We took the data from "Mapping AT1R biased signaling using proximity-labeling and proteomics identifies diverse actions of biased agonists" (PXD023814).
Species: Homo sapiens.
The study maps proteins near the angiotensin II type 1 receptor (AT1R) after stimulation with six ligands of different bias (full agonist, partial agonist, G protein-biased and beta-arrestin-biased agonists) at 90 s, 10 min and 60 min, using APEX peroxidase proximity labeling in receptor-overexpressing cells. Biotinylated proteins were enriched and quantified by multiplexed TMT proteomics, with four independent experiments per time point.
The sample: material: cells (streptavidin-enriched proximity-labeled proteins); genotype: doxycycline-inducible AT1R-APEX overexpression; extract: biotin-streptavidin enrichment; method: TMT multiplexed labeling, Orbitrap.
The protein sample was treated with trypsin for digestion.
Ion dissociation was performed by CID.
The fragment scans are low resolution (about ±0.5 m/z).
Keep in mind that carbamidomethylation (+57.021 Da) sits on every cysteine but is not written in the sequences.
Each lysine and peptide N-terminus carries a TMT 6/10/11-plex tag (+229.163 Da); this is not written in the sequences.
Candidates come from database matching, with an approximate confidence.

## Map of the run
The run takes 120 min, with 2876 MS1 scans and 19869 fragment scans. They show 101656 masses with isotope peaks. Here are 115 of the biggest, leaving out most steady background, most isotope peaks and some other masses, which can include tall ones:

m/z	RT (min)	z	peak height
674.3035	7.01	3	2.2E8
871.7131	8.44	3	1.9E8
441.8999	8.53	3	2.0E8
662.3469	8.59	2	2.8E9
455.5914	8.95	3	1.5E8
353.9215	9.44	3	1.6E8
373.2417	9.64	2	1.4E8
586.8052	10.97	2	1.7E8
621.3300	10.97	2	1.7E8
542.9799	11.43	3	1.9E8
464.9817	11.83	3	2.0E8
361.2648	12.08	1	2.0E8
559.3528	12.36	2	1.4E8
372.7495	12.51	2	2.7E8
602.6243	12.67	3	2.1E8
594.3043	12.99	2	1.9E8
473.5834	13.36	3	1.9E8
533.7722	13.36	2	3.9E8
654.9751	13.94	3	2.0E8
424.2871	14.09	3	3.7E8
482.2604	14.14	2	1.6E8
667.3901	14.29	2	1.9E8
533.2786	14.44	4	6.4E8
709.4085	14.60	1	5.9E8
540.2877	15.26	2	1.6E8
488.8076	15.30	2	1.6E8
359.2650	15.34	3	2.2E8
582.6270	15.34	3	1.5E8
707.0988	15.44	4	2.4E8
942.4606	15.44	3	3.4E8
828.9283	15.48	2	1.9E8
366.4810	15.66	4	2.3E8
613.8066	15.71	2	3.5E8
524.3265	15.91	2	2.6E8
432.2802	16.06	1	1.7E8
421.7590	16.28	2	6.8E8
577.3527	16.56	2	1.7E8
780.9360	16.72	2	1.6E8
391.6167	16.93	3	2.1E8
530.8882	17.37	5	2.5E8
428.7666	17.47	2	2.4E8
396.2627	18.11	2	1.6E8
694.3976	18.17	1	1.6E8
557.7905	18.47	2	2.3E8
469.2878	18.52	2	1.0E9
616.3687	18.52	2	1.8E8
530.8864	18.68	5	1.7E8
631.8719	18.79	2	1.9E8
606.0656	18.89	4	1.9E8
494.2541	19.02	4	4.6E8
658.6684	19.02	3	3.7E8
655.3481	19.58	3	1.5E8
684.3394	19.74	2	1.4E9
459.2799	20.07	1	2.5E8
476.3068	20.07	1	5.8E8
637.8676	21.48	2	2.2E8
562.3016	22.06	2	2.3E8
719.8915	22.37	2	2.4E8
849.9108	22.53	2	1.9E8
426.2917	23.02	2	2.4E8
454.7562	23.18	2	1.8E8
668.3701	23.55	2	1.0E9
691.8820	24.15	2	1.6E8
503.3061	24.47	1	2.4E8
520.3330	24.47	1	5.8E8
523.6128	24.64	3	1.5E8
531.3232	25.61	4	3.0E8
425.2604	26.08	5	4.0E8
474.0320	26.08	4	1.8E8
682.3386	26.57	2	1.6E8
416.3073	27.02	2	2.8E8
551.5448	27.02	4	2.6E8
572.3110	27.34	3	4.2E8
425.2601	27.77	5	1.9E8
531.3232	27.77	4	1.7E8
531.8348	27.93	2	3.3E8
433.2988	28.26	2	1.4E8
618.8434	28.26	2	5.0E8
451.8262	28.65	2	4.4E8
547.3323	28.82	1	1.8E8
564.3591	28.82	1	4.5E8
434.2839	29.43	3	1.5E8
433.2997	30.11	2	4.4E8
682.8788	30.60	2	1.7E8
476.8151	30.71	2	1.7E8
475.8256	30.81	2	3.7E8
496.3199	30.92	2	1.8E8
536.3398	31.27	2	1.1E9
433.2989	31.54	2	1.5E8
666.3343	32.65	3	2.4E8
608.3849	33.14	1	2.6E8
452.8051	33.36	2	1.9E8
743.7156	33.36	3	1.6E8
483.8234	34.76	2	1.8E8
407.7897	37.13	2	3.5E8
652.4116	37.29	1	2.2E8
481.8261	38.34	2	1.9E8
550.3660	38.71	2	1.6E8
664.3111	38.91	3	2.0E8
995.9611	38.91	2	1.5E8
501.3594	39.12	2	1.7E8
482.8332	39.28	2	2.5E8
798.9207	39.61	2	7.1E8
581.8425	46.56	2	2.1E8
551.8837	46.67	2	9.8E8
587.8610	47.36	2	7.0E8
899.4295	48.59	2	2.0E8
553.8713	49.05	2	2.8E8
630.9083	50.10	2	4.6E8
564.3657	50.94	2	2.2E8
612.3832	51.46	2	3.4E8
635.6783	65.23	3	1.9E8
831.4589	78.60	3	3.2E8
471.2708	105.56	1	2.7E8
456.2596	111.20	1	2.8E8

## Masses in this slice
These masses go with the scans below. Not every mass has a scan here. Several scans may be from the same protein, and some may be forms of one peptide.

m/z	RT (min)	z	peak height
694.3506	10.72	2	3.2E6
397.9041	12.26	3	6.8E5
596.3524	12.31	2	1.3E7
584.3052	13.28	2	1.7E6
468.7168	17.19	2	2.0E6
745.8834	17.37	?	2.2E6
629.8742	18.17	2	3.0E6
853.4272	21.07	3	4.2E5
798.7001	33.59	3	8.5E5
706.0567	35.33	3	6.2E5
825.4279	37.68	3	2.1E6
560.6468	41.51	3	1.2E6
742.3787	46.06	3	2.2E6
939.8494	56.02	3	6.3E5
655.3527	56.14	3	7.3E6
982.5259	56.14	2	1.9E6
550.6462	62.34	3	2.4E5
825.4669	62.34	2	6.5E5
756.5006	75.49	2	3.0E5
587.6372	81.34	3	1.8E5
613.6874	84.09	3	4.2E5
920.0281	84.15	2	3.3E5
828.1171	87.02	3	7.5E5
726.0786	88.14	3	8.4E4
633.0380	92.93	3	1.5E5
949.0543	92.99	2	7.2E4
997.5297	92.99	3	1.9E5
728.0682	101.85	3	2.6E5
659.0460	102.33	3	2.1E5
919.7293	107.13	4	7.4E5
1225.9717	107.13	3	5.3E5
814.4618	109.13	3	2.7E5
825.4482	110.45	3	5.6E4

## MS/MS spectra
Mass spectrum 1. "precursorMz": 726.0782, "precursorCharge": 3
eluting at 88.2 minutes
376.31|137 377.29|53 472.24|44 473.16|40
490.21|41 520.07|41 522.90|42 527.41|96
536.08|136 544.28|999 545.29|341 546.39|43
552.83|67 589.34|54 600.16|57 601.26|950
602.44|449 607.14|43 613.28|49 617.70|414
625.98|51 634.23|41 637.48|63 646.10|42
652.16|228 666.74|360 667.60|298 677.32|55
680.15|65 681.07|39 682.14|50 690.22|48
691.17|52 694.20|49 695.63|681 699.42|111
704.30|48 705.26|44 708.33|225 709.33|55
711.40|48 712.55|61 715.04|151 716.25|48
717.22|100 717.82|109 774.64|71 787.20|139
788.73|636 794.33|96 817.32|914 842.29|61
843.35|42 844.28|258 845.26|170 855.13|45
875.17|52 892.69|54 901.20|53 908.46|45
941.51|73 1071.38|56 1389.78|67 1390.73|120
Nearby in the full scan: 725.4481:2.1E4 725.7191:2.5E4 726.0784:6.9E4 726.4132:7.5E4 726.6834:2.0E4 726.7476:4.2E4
Fragment ions:
- 376.31: y_1 +K
- 544.28: y_3 +PA
- 601.26: y_4 +G
- 787.20: y_5 +W
- 844.28: y_6 +G
- 472.24: y_7^2+ +V
- 794.33: b_6
- 941.51: b_7 +F
- 536.08: b_8^2+ +E
- 617.70: b_9^2+ +Y
- 666.74: b_10^2+ +V
- 1389.78: b_11 +G
- 695.63: b_11^2+
- 788.73: b_12^2+ +W
- 817.32: b_13^2+ +G
- 545.29: y_3 isotope
- 602.44: y_4 isotope
- 845.26: y_6 isotope
Putative IDs:
- SPLPVAFEYVGWGPAK (0.99)

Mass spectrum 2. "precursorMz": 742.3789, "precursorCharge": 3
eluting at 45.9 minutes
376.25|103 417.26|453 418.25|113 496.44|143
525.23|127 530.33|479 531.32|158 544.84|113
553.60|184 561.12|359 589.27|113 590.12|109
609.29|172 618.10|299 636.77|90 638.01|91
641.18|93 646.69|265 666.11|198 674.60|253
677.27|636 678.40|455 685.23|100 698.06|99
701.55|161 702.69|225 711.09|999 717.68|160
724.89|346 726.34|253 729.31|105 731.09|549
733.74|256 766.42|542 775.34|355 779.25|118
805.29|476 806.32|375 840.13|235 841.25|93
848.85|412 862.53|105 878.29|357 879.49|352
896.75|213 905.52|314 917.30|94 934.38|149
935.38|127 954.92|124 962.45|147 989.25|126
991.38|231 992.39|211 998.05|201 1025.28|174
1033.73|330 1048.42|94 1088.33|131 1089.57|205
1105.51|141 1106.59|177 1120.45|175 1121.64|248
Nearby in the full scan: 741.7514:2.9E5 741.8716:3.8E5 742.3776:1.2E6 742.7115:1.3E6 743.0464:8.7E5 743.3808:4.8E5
Fragment ions: no assignments
Putative IDs: no peptide assigned

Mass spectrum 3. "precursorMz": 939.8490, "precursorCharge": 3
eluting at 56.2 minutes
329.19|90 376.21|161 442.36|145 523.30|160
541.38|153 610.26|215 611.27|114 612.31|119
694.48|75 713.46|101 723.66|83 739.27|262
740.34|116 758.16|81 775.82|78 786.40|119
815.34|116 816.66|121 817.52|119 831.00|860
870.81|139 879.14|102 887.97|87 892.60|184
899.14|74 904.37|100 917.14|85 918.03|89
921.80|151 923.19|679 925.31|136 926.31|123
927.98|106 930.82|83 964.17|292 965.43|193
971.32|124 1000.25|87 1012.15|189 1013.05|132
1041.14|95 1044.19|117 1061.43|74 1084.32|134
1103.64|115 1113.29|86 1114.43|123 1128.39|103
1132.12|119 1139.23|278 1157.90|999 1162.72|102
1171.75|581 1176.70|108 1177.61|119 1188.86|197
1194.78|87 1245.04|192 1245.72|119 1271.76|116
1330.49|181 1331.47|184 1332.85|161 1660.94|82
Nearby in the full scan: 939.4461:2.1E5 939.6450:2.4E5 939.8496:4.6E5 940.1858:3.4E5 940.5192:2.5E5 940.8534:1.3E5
Fragment ions:
- 1157.90: y_10
- 758.16: y_11^2+ +K
- 786.40: y_12^2+ +G
- 879.14: y_14^2+ +AN
- 1103.64: y_18^2+
- 1139.23: y_19^2+ +A
- 1188.86: y_20^2+ +V
- 1245.04: y_21^2+ +L
- 329.19: b_1 +V
- 442.36: b_2 +L
- 541.38: b_3 +V
- 612.31: b_4 +A
- 713.46: b_5 +T
- 1061.43: b_8 +CTS
- 1660.94: b_12
- 831.00: b_12^2+
- 927.98: b_14^2+ +PP
- 1114.43: b_18^2+
- 1271.76: b_20^2+ +WE
- 964.17: y_16-18^2+
- 1044.19: y_17-18^2+
- 1012.15: b_16-18^2+
Putative IDs:
- VLVATCTSANGKPPSVVSWETR (0.99)

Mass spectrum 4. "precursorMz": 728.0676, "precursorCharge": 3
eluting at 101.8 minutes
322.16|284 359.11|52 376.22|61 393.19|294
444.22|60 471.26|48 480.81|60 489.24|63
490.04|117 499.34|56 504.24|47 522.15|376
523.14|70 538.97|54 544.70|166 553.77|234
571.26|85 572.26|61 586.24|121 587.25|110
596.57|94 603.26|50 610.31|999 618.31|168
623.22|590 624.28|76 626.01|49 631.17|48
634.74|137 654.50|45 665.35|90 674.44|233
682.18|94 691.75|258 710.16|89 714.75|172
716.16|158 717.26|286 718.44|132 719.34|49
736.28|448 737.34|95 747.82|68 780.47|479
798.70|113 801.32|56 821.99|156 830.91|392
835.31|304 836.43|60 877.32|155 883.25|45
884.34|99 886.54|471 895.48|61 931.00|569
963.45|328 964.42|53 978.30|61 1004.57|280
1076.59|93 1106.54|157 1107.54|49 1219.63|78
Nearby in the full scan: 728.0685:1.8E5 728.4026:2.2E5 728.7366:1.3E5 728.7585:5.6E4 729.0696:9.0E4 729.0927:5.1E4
Fragment ions:
- 322.16: y_2 +FR
- 393.19: y_3 +A
- 522.15: y_4 +E
- 623.22: y_5 +T
- 736.28: y_6 +L
- 835.31: y_7 +V
- 963.45: y_8 +Q
- 1076.59: y_9 +L
- 538.97: y_9^2+
- 603.26: y_10^2+ +Q
- 618.31: b_3 +FIQ
- 717.26: b_4 +V
- 877.32: b_5 +C
- 978.30: b_6 +T
- 1106.54: b_7 +Q
- 553.77: b_7^2+
- 1219.63: b_8 +L
- 610.31: b_8^2+
- 674.44: b_9^2+ +Q
- 780.47: b_11^2+ +VL
- 830.91: b_12^2+ +T
- 895.48: b_13^2+ +E
- 931.00: b_14^2+ +A
- 1004.57: b_15^2+ +F
- 504.24: y_4-18
- 665.35: b_9-18^2+
- 714.75: b_10-18^2+
- 821.99: b_12-18^2+
- 886.54: b_13-18^2+
- 523.14: y_4 isotope
- 624.28: y_5 isotope
- 718.44: b_4 isotope
- 737.34: y_6 isotope
- 836.43: y_7 isotope
- 964.42: y_8 isotope
- 1107.54: b_7 isotope
Putative IDs:
- FIQVCTQLQVLTEAFR (0.99)

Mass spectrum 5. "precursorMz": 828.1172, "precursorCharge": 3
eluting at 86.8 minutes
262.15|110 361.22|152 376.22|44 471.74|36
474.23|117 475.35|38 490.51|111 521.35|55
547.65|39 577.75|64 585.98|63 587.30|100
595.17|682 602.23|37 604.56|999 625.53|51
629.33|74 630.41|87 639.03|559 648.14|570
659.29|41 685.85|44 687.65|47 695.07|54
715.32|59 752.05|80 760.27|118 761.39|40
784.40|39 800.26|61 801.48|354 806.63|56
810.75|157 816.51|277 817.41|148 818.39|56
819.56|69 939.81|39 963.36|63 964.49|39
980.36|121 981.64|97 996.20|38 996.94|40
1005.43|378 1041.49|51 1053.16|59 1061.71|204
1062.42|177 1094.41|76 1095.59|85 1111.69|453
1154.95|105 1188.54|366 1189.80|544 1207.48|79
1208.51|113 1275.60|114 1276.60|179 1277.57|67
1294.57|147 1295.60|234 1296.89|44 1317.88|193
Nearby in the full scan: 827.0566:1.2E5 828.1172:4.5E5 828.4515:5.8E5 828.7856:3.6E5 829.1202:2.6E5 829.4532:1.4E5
Fragment ions:
- 262.15: y_2 +SR
- 361.22: y_3 +V
- 474.23: y_4 +L
- 587.30: y_5 +L
- 715.32: y_6 +Q
- 816.51: y_7 +T
- 1188.54: y_10 +PQF
- 595.17: y_10^2+
- 1275.60: y_11 +S
- 695.07: y_12^2+ +L
- 752.05: y_13^2+ +N
- 629.33: b_4
- 980.36: b_7 +MGY
- 1094.41: b_8 +N
- 1207.48: b_9 +L
- 604.56: b_9^2+
- 1294.57: b_10 +S
- 648.14: b_10^2+
- 1005.43: b_16^2+
- 1061.71: b_17^2+ +L
- 1154.95: b_19^2+ +VS
- 685.85: y_12-18^2+
- 800.26: b_6-17
- 1276.60: b_10-18
- 760.27: b_5 or b_12^2+
- 475.35: y_4 isotope
Putative IDs:
- ALSQMGYNLSPQFTQLLVSR (0.99)

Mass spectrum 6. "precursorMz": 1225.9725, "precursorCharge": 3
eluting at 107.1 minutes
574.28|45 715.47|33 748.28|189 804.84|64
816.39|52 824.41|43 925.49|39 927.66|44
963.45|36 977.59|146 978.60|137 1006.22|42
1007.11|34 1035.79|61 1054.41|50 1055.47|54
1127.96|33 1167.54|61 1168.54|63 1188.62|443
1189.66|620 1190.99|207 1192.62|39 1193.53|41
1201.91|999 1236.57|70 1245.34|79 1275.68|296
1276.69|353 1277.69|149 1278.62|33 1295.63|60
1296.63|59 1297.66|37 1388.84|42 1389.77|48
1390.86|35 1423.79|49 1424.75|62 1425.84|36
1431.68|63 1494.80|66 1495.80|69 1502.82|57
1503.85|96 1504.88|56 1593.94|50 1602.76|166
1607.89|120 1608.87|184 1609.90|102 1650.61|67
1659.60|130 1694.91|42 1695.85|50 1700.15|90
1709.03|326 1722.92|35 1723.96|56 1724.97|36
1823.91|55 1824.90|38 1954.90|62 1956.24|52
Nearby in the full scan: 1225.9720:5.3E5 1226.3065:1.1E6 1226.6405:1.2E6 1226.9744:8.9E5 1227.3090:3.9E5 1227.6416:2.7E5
Relative to scan 5, this peptide measures about 1193.57 Da heavier. Shared peaks include scan 5's y_6, y_7, y_10 and y_11.
Fragment ions:
- 715.47: y_6
- 816.39: y_7 +T
- 963.45: y_8 +F
- 1188.62: y_10 +PQ
- 1275.68: y_11 +S
- 1388.84: y_12 +L
- 1502.82: y_13 +N
- 1722.92: y_15 +GY
- 927.66: y_16^2+ +M
- 1190.99: y_21^2+
- 574.28: b_4
- 824.41: b_6 +SY
- 925.49: b_7 +T
- 1054.41: b_8 +E
- 1167.54: b_9 +L
- 1295.63: b_10 +Q
- 1423.79: b_11 +Q
- 1494.80: b_12 +A
- 748.28: b_12^2+
- 1607.89: b_13 +L
- 1694.91: b_14 +S
- 977.59: b_16^2+ +QM
- 1006.22: b_17^2+ +G
- 1296.63: b_10 isotope
- 1495.80: b_12 isotope
- 1695.85: b_14 isotope
Putative IDs:
- SGSISYTELQQALSQMGYNLSPQFTQLLVSR (0.99)

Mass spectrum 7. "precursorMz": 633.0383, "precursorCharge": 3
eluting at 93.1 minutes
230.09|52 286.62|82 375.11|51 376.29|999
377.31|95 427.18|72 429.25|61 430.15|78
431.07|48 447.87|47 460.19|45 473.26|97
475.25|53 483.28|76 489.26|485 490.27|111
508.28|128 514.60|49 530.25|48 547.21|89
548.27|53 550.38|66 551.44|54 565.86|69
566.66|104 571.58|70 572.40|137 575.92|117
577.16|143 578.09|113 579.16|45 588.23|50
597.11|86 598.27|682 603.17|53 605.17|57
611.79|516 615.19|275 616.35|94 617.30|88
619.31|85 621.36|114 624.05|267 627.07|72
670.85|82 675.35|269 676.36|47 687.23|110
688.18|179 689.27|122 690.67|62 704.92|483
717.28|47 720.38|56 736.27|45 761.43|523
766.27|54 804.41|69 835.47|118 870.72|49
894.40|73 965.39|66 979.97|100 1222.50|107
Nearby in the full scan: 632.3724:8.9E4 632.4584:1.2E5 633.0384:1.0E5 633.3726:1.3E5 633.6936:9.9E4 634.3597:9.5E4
Fragment ions:
- 376.29: y_1 +K
- 489.26: y_2 +L
- 675.35: y_3 +W
- 804.41: y_4 +E
- 566.66: y_7^2+ +QAQ
- 619.31: b_3 +LYL
- 766.27: b_4 +F
- 894.40: b_5 +Q
- 447.87: b_5^2+
- 965.39: b_6 +A
- 483.28: b_6^2+
- 547.21: b_7^2+ +Q
- 1222.50: b_8 +E
- 611.79: b_8^2+
- 704.92: b_9^2+ +W
- 761.43: b_10^2+ +L
- 627.07: precursor-18^3+
- 377.31: y_1 isotope
- 490.27: y_2 isotope
- 676.36: y_3 isotope
Putative IDs:
- LYLFQAQEWLK (0.99)

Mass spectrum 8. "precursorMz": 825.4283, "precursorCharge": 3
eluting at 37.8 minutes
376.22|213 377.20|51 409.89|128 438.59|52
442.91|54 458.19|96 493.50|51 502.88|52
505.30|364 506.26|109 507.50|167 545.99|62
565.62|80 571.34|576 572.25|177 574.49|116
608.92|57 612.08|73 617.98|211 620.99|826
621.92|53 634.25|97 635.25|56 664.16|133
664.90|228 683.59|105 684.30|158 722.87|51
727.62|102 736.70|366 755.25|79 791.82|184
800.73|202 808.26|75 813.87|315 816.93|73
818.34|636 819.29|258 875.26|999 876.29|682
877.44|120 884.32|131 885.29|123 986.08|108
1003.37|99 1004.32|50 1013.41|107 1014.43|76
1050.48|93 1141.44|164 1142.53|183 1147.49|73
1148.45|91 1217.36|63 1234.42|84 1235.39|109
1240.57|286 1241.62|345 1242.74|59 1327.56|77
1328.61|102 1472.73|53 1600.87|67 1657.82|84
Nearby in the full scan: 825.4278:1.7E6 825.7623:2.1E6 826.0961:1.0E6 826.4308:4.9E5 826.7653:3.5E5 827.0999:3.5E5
Fragment ions:
- 376.22: y_1 +K
- 505.30: y_2 +E
- 634.25: y_3 +E
- 818.34: y_5 +PS
- 409.89: y_5^2+
- 875.26: y_6 +G
- 1003.37: y_7 +Q
- 545.99: y_8^2+ +S
- 1147.49: y_9 +G
- 574.49: y_9^2+
- 1234.42: y_10 +S
- 617.98: y_10^2+
- 458.19: b_2 +VE
- 571.34: b_3 +L
- 755.25: b_5 +PS
- 884.32: b_6 +E
- 1013.41: b_7 +E
- 1141.44: b_8 +Q
- 1240.57: b_9 +V
- 620.99: b_9^2+
- 1327.56: b_10 +S
- 664.16: b_10^2+
- 736.70: b_12^2+ +GS
- 800.73: b_13^2+ +Q
- 1050.48: b_18^2+
- 608.92: y_10-18^2+
- 377.20: y_1 isotope
- 506.26: y_2 isotope
- 572.25: b_3 isotope
- 819.29: y_5 isotope
- 876.29: y_6 isotope
- 1004.32: y_7 isotope
- 1014.43: b_7 isotope
Putative IDs:
- VELPSEEQVSGSQGPSEEK (0.99)

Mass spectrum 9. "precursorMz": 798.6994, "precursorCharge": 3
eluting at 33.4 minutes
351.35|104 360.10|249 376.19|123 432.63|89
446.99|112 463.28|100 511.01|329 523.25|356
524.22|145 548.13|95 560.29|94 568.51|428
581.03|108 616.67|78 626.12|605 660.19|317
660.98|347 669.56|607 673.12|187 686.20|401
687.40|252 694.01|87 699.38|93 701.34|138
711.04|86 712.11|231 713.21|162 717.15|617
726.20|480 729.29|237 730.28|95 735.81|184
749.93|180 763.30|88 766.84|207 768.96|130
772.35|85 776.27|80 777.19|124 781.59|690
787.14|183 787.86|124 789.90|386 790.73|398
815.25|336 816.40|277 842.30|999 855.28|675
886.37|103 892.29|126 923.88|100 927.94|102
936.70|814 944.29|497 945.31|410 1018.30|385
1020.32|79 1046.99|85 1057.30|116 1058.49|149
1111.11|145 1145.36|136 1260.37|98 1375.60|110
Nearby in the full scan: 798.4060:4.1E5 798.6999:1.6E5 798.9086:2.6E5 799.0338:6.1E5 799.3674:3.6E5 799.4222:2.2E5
Fragment ions:
- 360.10: y_3 +GQR
- 523.25: y_4 +Y
- 686.20: y_5 +Y
- 815.25: y_6 +E
- 944.29: y_7 +E
- 1057.30: y_8 +L
- 729.29: b_5
- 892.29: b_6 +Y
- 1020.32: b_7 +Q
- 511.01: b_7^2+
- 568.51: b_8^2+ +D
- 626.12: b_9^2+ +D
- 669.56: b_10^2+ +S
- 726.20: b_11^2+ +L
- 790.73: b_12^2+ +E
- 855.28: b_13^2+ +E
- 936.70: b_14^2+ +Y
- 1018.30: b_15^2+ +Y
- 616.67: b_9-18^2+
- 660.19: b_10-18^2+
- 701.34: a_5
- 524.22: y_4 isotope
- 730.28: b_5 isotope
Putative IDs:
- AHSGFYQDDSLEEYYGQR (0.99)

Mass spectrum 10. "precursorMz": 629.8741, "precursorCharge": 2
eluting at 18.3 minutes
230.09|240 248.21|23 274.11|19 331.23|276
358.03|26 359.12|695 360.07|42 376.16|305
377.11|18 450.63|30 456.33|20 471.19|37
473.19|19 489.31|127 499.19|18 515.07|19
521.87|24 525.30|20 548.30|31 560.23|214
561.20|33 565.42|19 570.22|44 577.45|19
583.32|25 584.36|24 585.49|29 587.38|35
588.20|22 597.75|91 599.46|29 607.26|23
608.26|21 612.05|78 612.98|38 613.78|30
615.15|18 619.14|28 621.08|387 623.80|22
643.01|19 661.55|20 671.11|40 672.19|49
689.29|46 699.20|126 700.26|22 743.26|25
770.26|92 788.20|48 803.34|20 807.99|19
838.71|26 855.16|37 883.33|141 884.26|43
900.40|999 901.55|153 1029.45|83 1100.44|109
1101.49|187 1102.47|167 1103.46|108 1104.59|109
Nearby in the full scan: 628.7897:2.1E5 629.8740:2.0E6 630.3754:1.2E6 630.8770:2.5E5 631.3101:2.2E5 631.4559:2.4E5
Fragment ions:
- 376.16: y_1 +K
- 489.31: y_2 +L
- 560.23: y_3 +A
- 689.29: y_4 +E
- 900.40: y_6 +PN
- 450.63: y_6^2+
- 359.12: b_1 +E
- 570.22: b_3 +PN
- 699.20: b_4 +E
- 770.26: b_5 +A
- 883.33: b_6 +L
- 471.19: y_2-18
- 331.23: a_1
- 621.08: precursor-18^2+
- 360.07: b_1 isotope
- 377.11: y_1 isotope
- 561.20: y_3 isotope
- 700.26: b_4 isotope
- 884.26: b_6 isotope
- 901.55: y_6 isotope
Putative IDs:
- EPNEALK (0.99)

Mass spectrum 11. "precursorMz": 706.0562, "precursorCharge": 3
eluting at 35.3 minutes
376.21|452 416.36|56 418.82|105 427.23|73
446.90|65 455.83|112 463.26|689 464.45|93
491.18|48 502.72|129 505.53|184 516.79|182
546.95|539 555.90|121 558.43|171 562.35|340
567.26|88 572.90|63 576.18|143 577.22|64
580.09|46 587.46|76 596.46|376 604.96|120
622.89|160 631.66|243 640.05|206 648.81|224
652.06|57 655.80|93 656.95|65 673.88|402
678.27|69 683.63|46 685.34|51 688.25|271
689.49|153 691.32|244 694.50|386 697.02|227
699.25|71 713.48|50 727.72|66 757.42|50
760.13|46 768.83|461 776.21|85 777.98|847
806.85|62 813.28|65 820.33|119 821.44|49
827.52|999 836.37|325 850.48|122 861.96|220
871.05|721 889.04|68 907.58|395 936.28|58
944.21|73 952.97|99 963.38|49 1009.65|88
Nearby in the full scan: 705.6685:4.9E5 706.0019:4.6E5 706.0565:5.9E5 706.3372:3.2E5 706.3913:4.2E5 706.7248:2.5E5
Fragment ions:
- 376.21: y_1 +K
- 463.26: y_2 +S
- 562.35: y_3 +V
- 691.32: y_4 +E
- 820.33: y_5 +E
- 907.58: y_6 +S
- 455.83: b_6^2+
- 1009.65: b_7 +V
- 505.53: b_7^2+
- 555.90: b_8^2+ +T
- 648.81: b_10^2+ +VS
- 713.48: b_11^2+ +E
- 777.98: b_12^2+ +E
- 827.52: b_13^2+ +V
- 871.05: b_14^2+ +S
- 546.95: b_8-18^2+
- 596.46: b_9-18^2+
- 768.83: b_12-18^2+
- 861.96: b_14-18^2+
- 464.45: y_2 isotope
Putative IDs:
- LEHETAVTVSEEVSK (0.99)

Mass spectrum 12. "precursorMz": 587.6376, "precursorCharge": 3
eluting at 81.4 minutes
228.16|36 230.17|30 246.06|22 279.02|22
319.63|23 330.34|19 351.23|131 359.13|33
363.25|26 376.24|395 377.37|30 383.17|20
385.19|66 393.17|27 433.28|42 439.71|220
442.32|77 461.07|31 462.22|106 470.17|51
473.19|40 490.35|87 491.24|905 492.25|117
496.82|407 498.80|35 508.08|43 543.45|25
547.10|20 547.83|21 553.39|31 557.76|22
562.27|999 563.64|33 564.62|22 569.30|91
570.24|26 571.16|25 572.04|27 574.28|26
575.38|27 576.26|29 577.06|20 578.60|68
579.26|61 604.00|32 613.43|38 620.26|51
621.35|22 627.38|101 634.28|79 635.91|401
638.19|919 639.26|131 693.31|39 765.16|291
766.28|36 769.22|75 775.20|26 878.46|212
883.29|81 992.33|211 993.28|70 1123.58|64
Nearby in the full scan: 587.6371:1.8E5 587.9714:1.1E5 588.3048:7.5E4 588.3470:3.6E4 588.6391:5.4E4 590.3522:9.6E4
Fragment ions:
- 376.24: y_1 +K
- 491.24: y_2 +D
- 638.19: y_3 +F
- 769.22: y_4 +M
- 883.29: y_5 +N
- 442.32: y_5^2+
- 498.80: y_6^2+ +I
- 634.28: b_3 +CLM
- 765.16: b_4 +M
- 878.46: b_5 +I
- 439.71: b_5^2+
- 992.33: b_6 +N
- 496.82: b_6^2+
- 1123.58: b_7 +M
- 562.27: b_7^2+
- 635.91: b_8^2+ +F
- 693.31: b_9^2+ +D
- 359.13: y_1-17
- 473.19: y_2-18
- 620.26: y_3-18
- 377.37: y_1 isotope
- 492.25: y_2 isotope
- 621.35: y_3-18 isotope
- 639.26: y_3 isotope
- 766.28: b_4 isotope
- 993.28: b_6 isotope
Putative IDs:
- CLMMINMFDK (0.99)

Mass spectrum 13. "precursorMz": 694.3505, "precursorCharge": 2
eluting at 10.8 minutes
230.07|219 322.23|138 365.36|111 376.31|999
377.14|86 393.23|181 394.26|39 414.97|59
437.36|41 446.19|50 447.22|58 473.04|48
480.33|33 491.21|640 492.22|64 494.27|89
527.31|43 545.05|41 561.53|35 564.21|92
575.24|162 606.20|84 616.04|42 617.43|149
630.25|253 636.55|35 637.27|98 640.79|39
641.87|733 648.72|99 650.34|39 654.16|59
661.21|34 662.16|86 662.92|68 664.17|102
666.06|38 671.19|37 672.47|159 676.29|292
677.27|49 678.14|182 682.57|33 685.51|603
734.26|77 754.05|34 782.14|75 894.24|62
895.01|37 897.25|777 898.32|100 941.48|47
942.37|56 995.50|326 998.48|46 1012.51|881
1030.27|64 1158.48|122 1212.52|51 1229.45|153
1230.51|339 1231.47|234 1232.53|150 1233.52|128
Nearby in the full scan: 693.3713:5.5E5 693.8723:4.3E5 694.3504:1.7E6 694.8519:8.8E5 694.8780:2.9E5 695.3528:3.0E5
Fragment ions:
- 376.31: y_1 +K
- 491.21: y_2 +D
- 606.20: y_3 +D
- 734.26: y_4 +Q
- 995.50: y_6 +TC
- 393.23: b_1 +Y
- 494.27: b_2 +T
- 897.25: b_5 +CQD
- 1012.51: b_6 +D
- 637.27: b_3-17
- 365.36: a_1
- 685.51: precursor-18^2+
- 377.14: y_1 isotope
- 394.26: b_1 isotope
- 492.22: y_2 isotope
- 898.32: b_5 isotope
Putative IDs:
- YTCQDDK (0.85)

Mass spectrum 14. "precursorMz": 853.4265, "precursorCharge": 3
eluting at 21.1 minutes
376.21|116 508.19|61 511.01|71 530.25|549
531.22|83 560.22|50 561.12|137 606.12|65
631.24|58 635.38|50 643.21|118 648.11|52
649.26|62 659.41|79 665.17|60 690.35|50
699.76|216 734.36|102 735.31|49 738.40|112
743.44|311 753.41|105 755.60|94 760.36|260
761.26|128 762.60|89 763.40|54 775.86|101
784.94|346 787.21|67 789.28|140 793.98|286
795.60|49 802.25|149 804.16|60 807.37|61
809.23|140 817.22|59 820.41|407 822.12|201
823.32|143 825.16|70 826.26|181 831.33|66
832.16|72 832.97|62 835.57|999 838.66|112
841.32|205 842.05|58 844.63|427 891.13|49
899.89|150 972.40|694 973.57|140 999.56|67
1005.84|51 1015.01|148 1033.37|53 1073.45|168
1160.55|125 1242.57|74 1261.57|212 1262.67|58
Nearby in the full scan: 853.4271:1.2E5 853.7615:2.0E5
Fragment ions:
- 376.21: y_1 +K
- 530.25: y_3 +PG
- 659.41: y_4 +E
- 760.36: y_5 +T
- 972.40: y_7 +PD
- 1073.45: y_8 +T
- 1160.55: y_9 +S
- 649.26: y_10^2+ +H
- 835.57: y_14^2+
- 999.56: y_18^2+
- 561.12: b_3 +SED
- 648.11: b_4 +S
- 1033.37: b_9
- 1261.57: b_11 +VE
- 699.76: b_12^2+ +H
- 743.44: b_13^2+ +S
- 793.98: b_14^2+ +T
- 1015.01: b_18^2+
- 734.36: b_13-18^2+
- 784.94: b_14-18^2+
- 1005.84: b_18-18^2+
- 899.89: b_16^2+ or y_16^2+
- 531.22: y_3 isotope
- 973.57: y_7 isotope
- 1262.67: b_11 isotope
Putative IDs:
- SEDSIAGSGVEHSTPDTEPGK (0.99)

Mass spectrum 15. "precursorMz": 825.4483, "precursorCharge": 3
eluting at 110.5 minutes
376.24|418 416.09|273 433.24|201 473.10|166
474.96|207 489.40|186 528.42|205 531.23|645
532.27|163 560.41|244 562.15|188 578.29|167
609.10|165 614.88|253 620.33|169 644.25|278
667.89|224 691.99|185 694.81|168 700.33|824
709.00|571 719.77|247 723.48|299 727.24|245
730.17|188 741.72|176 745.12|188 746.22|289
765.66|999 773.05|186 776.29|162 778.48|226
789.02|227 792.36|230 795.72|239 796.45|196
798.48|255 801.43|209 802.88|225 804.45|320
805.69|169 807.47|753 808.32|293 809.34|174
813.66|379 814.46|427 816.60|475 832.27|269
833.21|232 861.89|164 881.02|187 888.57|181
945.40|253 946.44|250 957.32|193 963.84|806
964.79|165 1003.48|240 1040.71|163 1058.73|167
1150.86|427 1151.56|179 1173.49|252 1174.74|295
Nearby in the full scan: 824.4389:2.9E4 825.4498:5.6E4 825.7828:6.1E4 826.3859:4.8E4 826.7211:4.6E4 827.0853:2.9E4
Fragment ions:
- 416.09: y_3 +QLR
- 531.23: y_4 +D
- 644.25: y_5 +L
- 832.27: y_7 +ST
- 945.40: y_8 +L
- 801.43: b_6
- 1173.49: b_10
- 709.00: b_12^2+ +GW
- 765.66: b_13^2+ +I
- 1150.86: b_20^2+
- 532.27: y_4 isotope
Putative IDs:
- ILACGGDGTVGWILSTLDQLR (0.90)

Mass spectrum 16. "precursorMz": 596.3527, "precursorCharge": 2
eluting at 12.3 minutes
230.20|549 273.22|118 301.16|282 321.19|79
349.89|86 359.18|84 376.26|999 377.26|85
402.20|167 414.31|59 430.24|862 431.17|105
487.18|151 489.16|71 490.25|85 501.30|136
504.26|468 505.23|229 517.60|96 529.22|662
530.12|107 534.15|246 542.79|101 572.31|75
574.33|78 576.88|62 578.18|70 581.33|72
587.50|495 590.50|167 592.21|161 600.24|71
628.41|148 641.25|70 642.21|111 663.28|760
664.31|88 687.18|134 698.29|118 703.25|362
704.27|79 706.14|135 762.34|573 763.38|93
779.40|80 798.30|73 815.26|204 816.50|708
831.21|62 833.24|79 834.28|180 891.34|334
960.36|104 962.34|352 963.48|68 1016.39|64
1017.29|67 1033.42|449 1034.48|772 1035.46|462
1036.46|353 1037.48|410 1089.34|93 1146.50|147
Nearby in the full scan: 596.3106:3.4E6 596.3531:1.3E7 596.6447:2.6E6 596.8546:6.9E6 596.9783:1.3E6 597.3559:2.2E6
Fragment ions:
- 376.26: y_1 +K
- 505.23: y_2 +E
- 592.21: y_3 +S
- 663.28: y_4 +A
- 762.34: y_5 +V
- 891.34: y_6 +E
- 301.16: b_1 +A
- 430.24: b_2 +E
- 529.22: b_3 +V
- 600.24: b_4 +A
- 687.18: b_5 +S
- 359.18: y_1-17
- 487.18: y_2-18
- 574.33: y_3-18
- 798.30: b_6-18
- 273.22: a_1
- 402.20: a_2
- 501.30: a_3
- 572.31: a_4
- 587.50: precursor-18^2+
- 377.26: y_1 isotope
- 431.17: b_2 isotope
- 530.12: b_3 isotope
- 664.31: y_4 isotope
- 763.38: y_5 isotope
Putative IDs:
- AEVASEK (0.99)

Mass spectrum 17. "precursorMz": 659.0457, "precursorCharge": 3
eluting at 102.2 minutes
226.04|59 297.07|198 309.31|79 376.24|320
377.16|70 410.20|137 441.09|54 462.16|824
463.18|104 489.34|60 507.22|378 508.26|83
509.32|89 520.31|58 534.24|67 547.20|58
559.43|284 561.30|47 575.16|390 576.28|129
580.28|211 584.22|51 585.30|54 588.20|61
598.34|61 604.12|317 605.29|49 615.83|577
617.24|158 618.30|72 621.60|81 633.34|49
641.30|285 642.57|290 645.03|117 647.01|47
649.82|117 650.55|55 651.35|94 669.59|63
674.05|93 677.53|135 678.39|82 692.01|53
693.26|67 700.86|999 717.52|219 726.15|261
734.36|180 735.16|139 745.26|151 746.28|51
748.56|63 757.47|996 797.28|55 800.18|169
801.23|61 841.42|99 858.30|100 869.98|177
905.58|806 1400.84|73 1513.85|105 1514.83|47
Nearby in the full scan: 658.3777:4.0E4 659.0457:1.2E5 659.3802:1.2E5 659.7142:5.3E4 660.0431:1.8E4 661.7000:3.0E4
Fragment ions:
- 462.16: y_5
- 575.16: y_6 +L
- 674.05: y_7 +V
- 745.26: y_8 +A
- 858.30: y_9 +L
- 604.12: b_3 +NLF
- 717.52: b_4 +L
- 559.43: b_8^2+
- 615.83: b_9^2+ +L
- 651.35: b_10^2+ +A
- 1400.84: b_11 +V
- 700.86: b_11^2+
- 1513.85: b_12 +L
- 757.47: b_12^2+
- 841.42: b_14^2+ +PA
- 869.98: b_15^2+ +G
- 905.58: b_16^2+ +A
- 642.57: b_10-18^2+
- 692.01: b_11-18^2+
- 748.56: b_12-18^2+
- 463.18: y_5 isotope
- 605.29: b_3 isotope
- 746.28: y_8 isotope
- 1514.83: b_12 isotope
Putative IDs:
- NLFLTGNQLAVLPAGAF (0.90)

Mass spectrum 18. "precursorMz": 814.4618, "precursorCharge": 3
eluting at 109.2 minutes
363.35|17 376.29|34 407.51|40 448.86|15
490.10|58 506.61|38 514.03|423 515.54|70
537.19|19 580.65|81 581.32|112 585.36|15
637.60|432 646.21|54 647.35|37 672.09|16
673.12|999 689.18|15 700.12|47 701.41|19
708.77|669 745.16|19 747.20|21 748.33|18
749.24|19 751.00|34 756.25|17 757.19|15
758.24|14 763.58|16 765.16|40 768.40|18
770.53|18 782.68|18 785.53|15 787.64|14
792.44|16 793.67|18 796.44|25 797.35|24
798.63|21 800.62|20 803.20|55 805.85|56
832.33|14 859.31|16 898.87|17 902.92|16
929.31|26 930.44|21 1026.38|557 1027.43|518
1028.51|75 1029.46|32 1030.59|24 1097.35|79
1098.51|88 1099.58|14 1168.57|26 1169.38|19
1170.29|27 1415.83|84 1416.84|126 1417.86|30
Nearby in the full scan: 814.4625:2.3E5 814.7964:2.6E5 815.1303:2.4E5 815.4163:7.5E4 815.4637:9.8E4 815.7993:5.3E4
Fragment ions:
- 646.21: y_6
- 929.31: y_9 +PSV
- 1026.38: y_10 +P
- 514.03: y_10^2+
- 1097.35: y_11 +A
- 1168.57: y_12 +A
- 580.65: b_8^2+
- 637.60: b_9^2+ +L
- 673.12: b_10^2+ +A
- 1415.83: b_11 +A
- 708.77: b_11^2+
- 1169.38: y_12 isotope
Putative IDs:
- FLPLITDMLAAPPSVGVDISR (0.99)

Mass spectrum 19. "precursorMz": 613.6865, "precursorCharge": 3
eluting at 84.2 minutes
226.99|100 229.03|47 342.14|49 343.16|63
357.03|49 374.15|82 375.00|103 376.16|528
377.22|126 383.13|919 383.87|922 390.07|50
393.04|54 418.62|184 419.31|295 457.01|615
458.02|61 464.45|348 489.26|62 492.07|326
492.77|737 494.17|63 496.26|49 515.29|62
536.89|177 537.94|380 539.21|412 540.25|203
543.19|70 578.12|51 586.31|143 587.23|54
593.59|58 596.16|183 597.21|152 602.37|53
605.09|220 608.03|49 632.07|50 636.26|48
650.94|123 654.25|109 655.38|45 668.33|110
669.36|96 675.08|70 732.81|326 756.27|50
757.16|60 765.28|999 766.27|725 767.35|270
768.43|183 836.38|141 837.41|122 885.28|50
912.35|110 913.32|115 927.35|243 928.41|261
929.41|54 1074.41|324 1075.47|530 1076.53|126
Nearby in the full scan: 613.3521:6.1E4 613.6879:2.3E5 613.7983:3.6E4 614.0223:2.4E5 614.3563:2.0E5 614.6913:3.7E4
Fragment ions:
- 376.16: y_1 +K
- 539.21: y_2 +Y
- 668.33: y_3 +E
- 765.28: y_4 +P
- 383.13: y_4^2+
- 912.35: y_5 +F
- 457.01: y_5^2+
- 536.89: y_6^2+ +C
- 343.16: b_1 +I
- 654.25: b_4 +PLT
- 927.35: b_6 +IC
- 464.45: b_6^2+
- 1074.41: b_7 +F
- 537.94: b_7^2+
- 586.31: b_8^2+ +P
- 650.94: b_9^2+ +E
- 732.81: b_10^2+ +Y
- 636.26: b_4-18
- 377.22: y_1 isotope
- 655.38: b_4 isotope
Putative IDs:
- IPLTICFPEYK (0.99)

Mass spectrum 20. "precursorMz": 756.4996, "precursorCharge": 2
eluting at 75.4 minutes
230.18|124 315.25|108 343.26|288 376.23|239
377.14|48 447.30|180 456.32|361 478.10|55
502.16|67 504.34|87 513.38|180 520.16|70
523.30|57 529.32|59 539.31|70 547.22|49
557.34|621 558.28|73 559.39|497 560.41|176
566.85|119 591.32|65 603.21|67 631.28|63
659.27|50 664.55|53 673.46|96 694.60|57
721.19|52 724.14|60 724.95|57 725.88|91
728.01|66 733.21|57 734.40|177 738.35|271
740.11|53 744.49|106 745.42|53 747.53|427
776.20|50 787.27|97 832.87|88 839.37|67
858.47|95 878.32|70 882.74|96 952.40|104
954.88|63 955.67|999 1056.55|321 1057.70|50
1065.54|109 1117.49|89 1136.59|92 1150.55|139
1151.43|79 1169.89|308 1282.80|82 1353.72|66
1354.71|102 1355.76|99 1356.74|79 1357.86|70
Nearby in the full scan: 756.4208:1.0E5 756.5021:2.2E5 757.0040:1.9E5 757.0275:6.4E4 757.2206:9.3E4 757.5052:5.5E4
Fragment ions:
- 376.23: y_1 +K
- 447.30: y_2 +A
- 673.46: y_4 +LL
- 787.27: y_5 +N
- 858.47: y_6 +A
- 955.67: y_7 +P
- 1056.55: y_8 +T
- 1169.89: y_9 +L
- 343.26: b_1 +L
- 456.32: b_2 +L
- 557.34: b_3 +T
- 839.37: b_6 +PAN
- 952.40: b_7 +L
- 1065.54: b_8 +L
- 1136.59: b_9 +A
- 539.31: b_3-18
- 315.25: a_1
- 529.32: a_3
- 747.53: precursor-18^2+
- 377.14: y_1 isotope
- 558.28: b_3 isotope
- 1057.70: y_8 isotope
Putative IDs:
- LLTPANLLAK (0.99)

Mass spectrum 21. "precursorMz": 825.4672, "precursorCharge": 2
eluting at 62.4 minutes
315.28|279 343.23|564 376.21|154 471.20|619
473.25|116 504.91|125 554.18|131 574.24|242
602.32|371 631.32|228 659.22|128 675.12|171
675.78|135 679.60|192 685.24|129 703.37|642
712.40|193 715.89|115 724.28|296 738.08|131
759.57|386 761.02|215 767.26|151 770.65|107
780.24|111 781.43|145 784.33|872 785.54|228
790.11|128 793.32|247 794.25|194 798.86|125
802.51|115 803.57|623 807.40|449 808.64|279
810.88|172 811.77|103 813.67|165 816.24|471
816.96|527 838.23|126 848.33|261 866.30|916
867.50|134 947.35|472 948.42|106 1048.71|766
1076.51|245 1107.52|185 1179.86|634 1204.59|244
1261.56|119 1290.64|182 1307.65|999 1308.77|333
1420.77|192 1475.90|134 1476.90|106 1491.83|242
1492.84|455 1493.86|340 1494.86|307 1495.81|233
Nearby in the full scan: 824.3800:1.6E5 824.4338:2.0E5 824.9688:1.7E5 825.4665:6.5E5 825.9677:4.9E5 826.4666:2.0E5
Fragment ions:
- 784.33: y_7
- 947.35: y_8 +Y
- 1048.71: y_9 +T
- 1179.86: y_10 +M
- 1307.65: y_11 +Q
- 343.23: b_1 +I
- 471.20: b_2 +Q
- 602.32: b_3 +M
- 703.37: b_4 +T
- 866.30: b_5 +Y
- 1076.51: b_7 +PL
- 1204.59: b_8 +Q
- 1261.56: b_9 +G
- 1475.90: b_11 +LT
- 1290.64: y_11-17
- 685.24: b_4-18
- 848.33: b_5-18
- 315.28: a_1
- 574.24: y_5 or a_3
- 816.24: precursor-18^2+
- 948.42: y_8 isotope
- 1308.77: y_11 isotope
- 1476.90: b_11 isotope
Putative IDs:
- IQMTYPLQGLTR (0.99)

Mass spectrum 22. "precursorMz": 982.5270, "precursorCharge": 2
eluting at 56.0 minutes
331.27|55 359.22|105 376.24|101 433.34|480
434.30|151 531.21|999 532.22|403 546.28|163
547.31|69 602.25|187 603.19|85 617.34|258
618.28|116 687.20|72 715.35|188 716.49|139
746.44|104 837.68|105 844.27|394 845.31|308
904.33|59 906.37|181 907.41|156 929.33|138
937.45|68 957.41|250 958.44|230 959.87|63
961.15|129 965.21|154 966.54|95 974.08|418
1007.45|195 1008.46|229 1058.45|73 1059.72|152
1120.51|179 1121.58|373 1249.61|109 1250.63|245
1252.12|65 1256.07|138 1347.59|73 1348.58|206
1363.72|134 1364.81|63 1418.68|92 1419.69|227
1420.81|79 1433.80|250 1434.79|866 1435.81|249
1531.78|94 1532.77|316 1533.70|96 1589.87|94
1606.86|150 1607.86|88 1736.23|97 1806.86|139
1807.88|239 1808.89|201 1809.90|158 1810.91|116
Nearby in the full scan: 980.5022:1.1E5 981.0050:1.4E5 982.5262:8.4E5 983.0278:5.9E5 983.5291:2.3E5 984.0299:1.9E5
Fragment ions:
- 376.24: y_1 +K
- 433.34: y_2 +G
- 546.28: y_3 +I
- 617.34: y_4 +A
- 746.44: y_5 +E
- 906.37: y_6 +C
- 1007.45: y_7 +T
- 1120.51: y_8 +L
- 1249.61: y_9 +E
- 1433.80: y_11 +AL
- 531.21: b_3 +EGD
- 602.25: b_4 +A
- 715.35: b_5 +L
- 844.27: b_6 +E
- 957.41: b_7 +L
- 1058.45: b_8 +T
- 1347.59: b_10 +CE
- 1418.68: b_11 +A
- 331.27: a_1
- 687.20: a_5
- 359.22: b_1 or y_1-17
- 1531.78: b_12 or y_12-17
- 434.30: y_2 isotope
- 532.22: b_3 isotope
- 547.31: y_3 isotope
- 603.19: b_4 isotope
- 618.28: y_4 isotope
Putative IDs:
- EGDALELTCEAIGK (0.99)

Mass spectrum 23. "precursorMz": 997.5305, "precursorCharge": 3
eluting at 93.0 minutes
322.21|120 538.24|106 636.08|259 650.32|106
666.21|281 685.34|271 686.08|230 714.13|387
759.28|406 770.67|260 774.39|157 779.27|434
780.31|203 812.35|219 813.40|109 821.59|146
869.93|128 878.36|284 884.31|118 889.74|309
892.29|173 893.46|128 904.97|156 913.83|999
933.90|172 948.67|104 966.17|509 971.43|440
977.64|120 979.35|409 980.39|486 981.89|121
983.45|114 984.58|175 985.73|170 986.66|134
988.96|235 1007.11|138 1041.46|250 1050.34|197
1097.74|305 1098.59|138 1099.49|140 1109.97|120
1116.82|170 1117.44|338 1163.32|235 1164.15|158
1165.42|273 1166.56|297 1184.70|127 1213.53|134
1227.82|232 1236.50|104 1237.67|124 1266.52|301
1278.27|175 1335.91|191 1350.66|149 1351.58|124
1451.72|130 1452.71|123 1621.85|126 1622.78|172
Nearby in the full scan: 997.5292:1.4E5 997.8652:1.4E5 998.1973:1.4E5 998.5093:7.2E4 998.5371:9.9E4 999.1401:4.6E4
Fragment ions:
- 322.21: y_2 +FR
- 538.24: y_4 +TD
- 666.21: y_5 +Q
- 779.27: y_6 +I
- 892.29: y_7 +I
- 979.35: y_8 +S
- 1165.42: y_9 +W
- 1236.50: y_10 +A
- 1350.66: y_11 +N
- 1451.72: y_12 +T
- 1621.85: y_14 +GL
- 1227.82: y_22^2+
- 650.32: b_4
- 971.43: b_7 +YGT
- 1099.49: b_8 +Q
- 685.34: b_11^2+ +GNV
- 714.13: b_12^2+ +G
- 770.67: b_13^2+ +L
- 878.36: b_15^2+ +TN
- 913.83: b_16^2+ +A
- 1050.34: b_18^2+ +WS
- 1163.32: b_20^2+ +II
- 1622.78: b_14-18
- 1097.74: b_19-18^2+
- 1041.46: b_18-17^2+ or b_18-18^2+
- 780.31: y_6 isotope
- 1452.71: y_12 isotope
Putative IDs:
- GLHLYGTQGNVGLTNAWSIIQTDFR (0.99)

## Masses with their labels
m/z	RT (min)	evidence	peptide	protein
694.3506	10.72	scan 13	YTCQDDK	GPR180
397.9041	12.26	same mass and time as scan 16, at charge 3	AEVASEK	AKAP12
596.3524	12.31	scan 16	AEVASEK	AKAP12
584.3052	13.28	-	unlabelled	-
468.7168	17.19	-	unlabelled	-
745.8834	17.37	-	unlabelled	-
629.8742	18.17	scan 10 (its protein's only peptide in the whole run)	EPNEALK	TMTC3 (rests on one peptide)
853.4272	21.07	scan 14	SEDSIAGSGVEHSTPDTEPGK	AKAP12
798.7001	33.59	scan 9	AHSGFYQDDSLEEYYGQR	ILDR2
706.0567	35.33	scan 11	LEHETAVTVSEEVSK	AKAP12
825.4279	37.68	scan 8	VELPSEEQVSGSQGPSEEK	AKAP12
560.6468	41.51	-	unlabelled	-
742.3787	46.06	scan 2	unlabelled	-
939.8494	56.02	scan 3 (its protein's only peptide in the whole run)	VLVATCTSANGKPPSVVSWETR	NECTIN1 (rests on one peptide)
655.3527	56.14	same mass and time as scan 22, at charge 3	EGDALELTCEAIGK	CADM1
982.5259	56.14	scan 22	EGDALELTCEAIGK	CADM1
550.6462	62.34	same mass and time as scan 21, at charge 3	IQMTYPLQGLTR	CADM1
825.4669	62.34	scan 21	IQMTYPLQGLTR	CADM1
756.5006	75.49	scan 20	LLTPANLLAK	RUVBL1
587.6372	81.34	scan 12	CLMMINMFDK	PEF1
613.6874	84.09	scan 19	IPLTICFPEYK	GNAZ
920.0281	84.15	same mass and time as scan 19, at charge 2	IPLTICFPEYK	GNAZ
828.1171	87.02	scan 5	ALSQMGYNLSPQFTQLLVSR	PEF1
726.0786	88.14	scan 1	SPLPVAFEYVGWGPAK	SLC7A2
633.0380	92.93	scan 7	LYLFQAQEWLK	GPR180
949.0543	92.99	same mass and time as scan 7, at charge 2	LYLFQAQEWLK	GPR180
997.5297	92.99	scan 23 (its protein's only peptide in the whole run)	GLHLYGTQGNVGLTNAWSIIQTDFR	TSPAN4 (rests on one peptide)
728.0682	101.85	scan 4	FIQVCTQLQVLTEAFR	PEF1
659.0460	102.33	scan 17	NLFLTGNQLAVLPAGAF	TPBG
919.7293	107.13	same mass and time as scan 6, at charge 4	SGSISYTELQQALSQMGYNLSPQFTQLLVSR	PEF1
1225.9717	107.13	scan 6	SGSISYTELQQALSQMGYNLSPQFTQLLVSR	PEF1
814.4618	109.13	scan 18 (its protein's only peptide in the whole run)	FLPLITDMLAAPPSVGVDISR	KATNB1 (rests on one peptide)
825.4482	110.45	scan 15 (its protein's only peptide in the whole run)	ILACGGDGTVGWILSTLDQLR	DGKZ (rests on one peptide)

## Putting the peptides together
- Scans 4, 5, 6 and 12: 4 peptides of Peflin (PEF1, Q9UBV8). These scans cover residues 156-165, 198-228 and 243-258 of its 284 residues.
- Scans 7 and 13: 2 peptides of Integral membrane protein GPR180 (GPR180, Q86V85). These scans cover residues 71-81 and 130-136 of its 440 residues.
- Scans 8, 11, 14 and 16: 4 peptides of A-kinase anchor protein 12 (AKAP12, Q02952). These scans cover residues 343-349, 377-395, 780-800 and 1358-1372 of its 1782 residues.
- Scans 21 and 22: 2 peptides of Cell adhesion molecule 1 (CADM1, Q9BY67). These scans cover residues 247-272 of its 442 residues.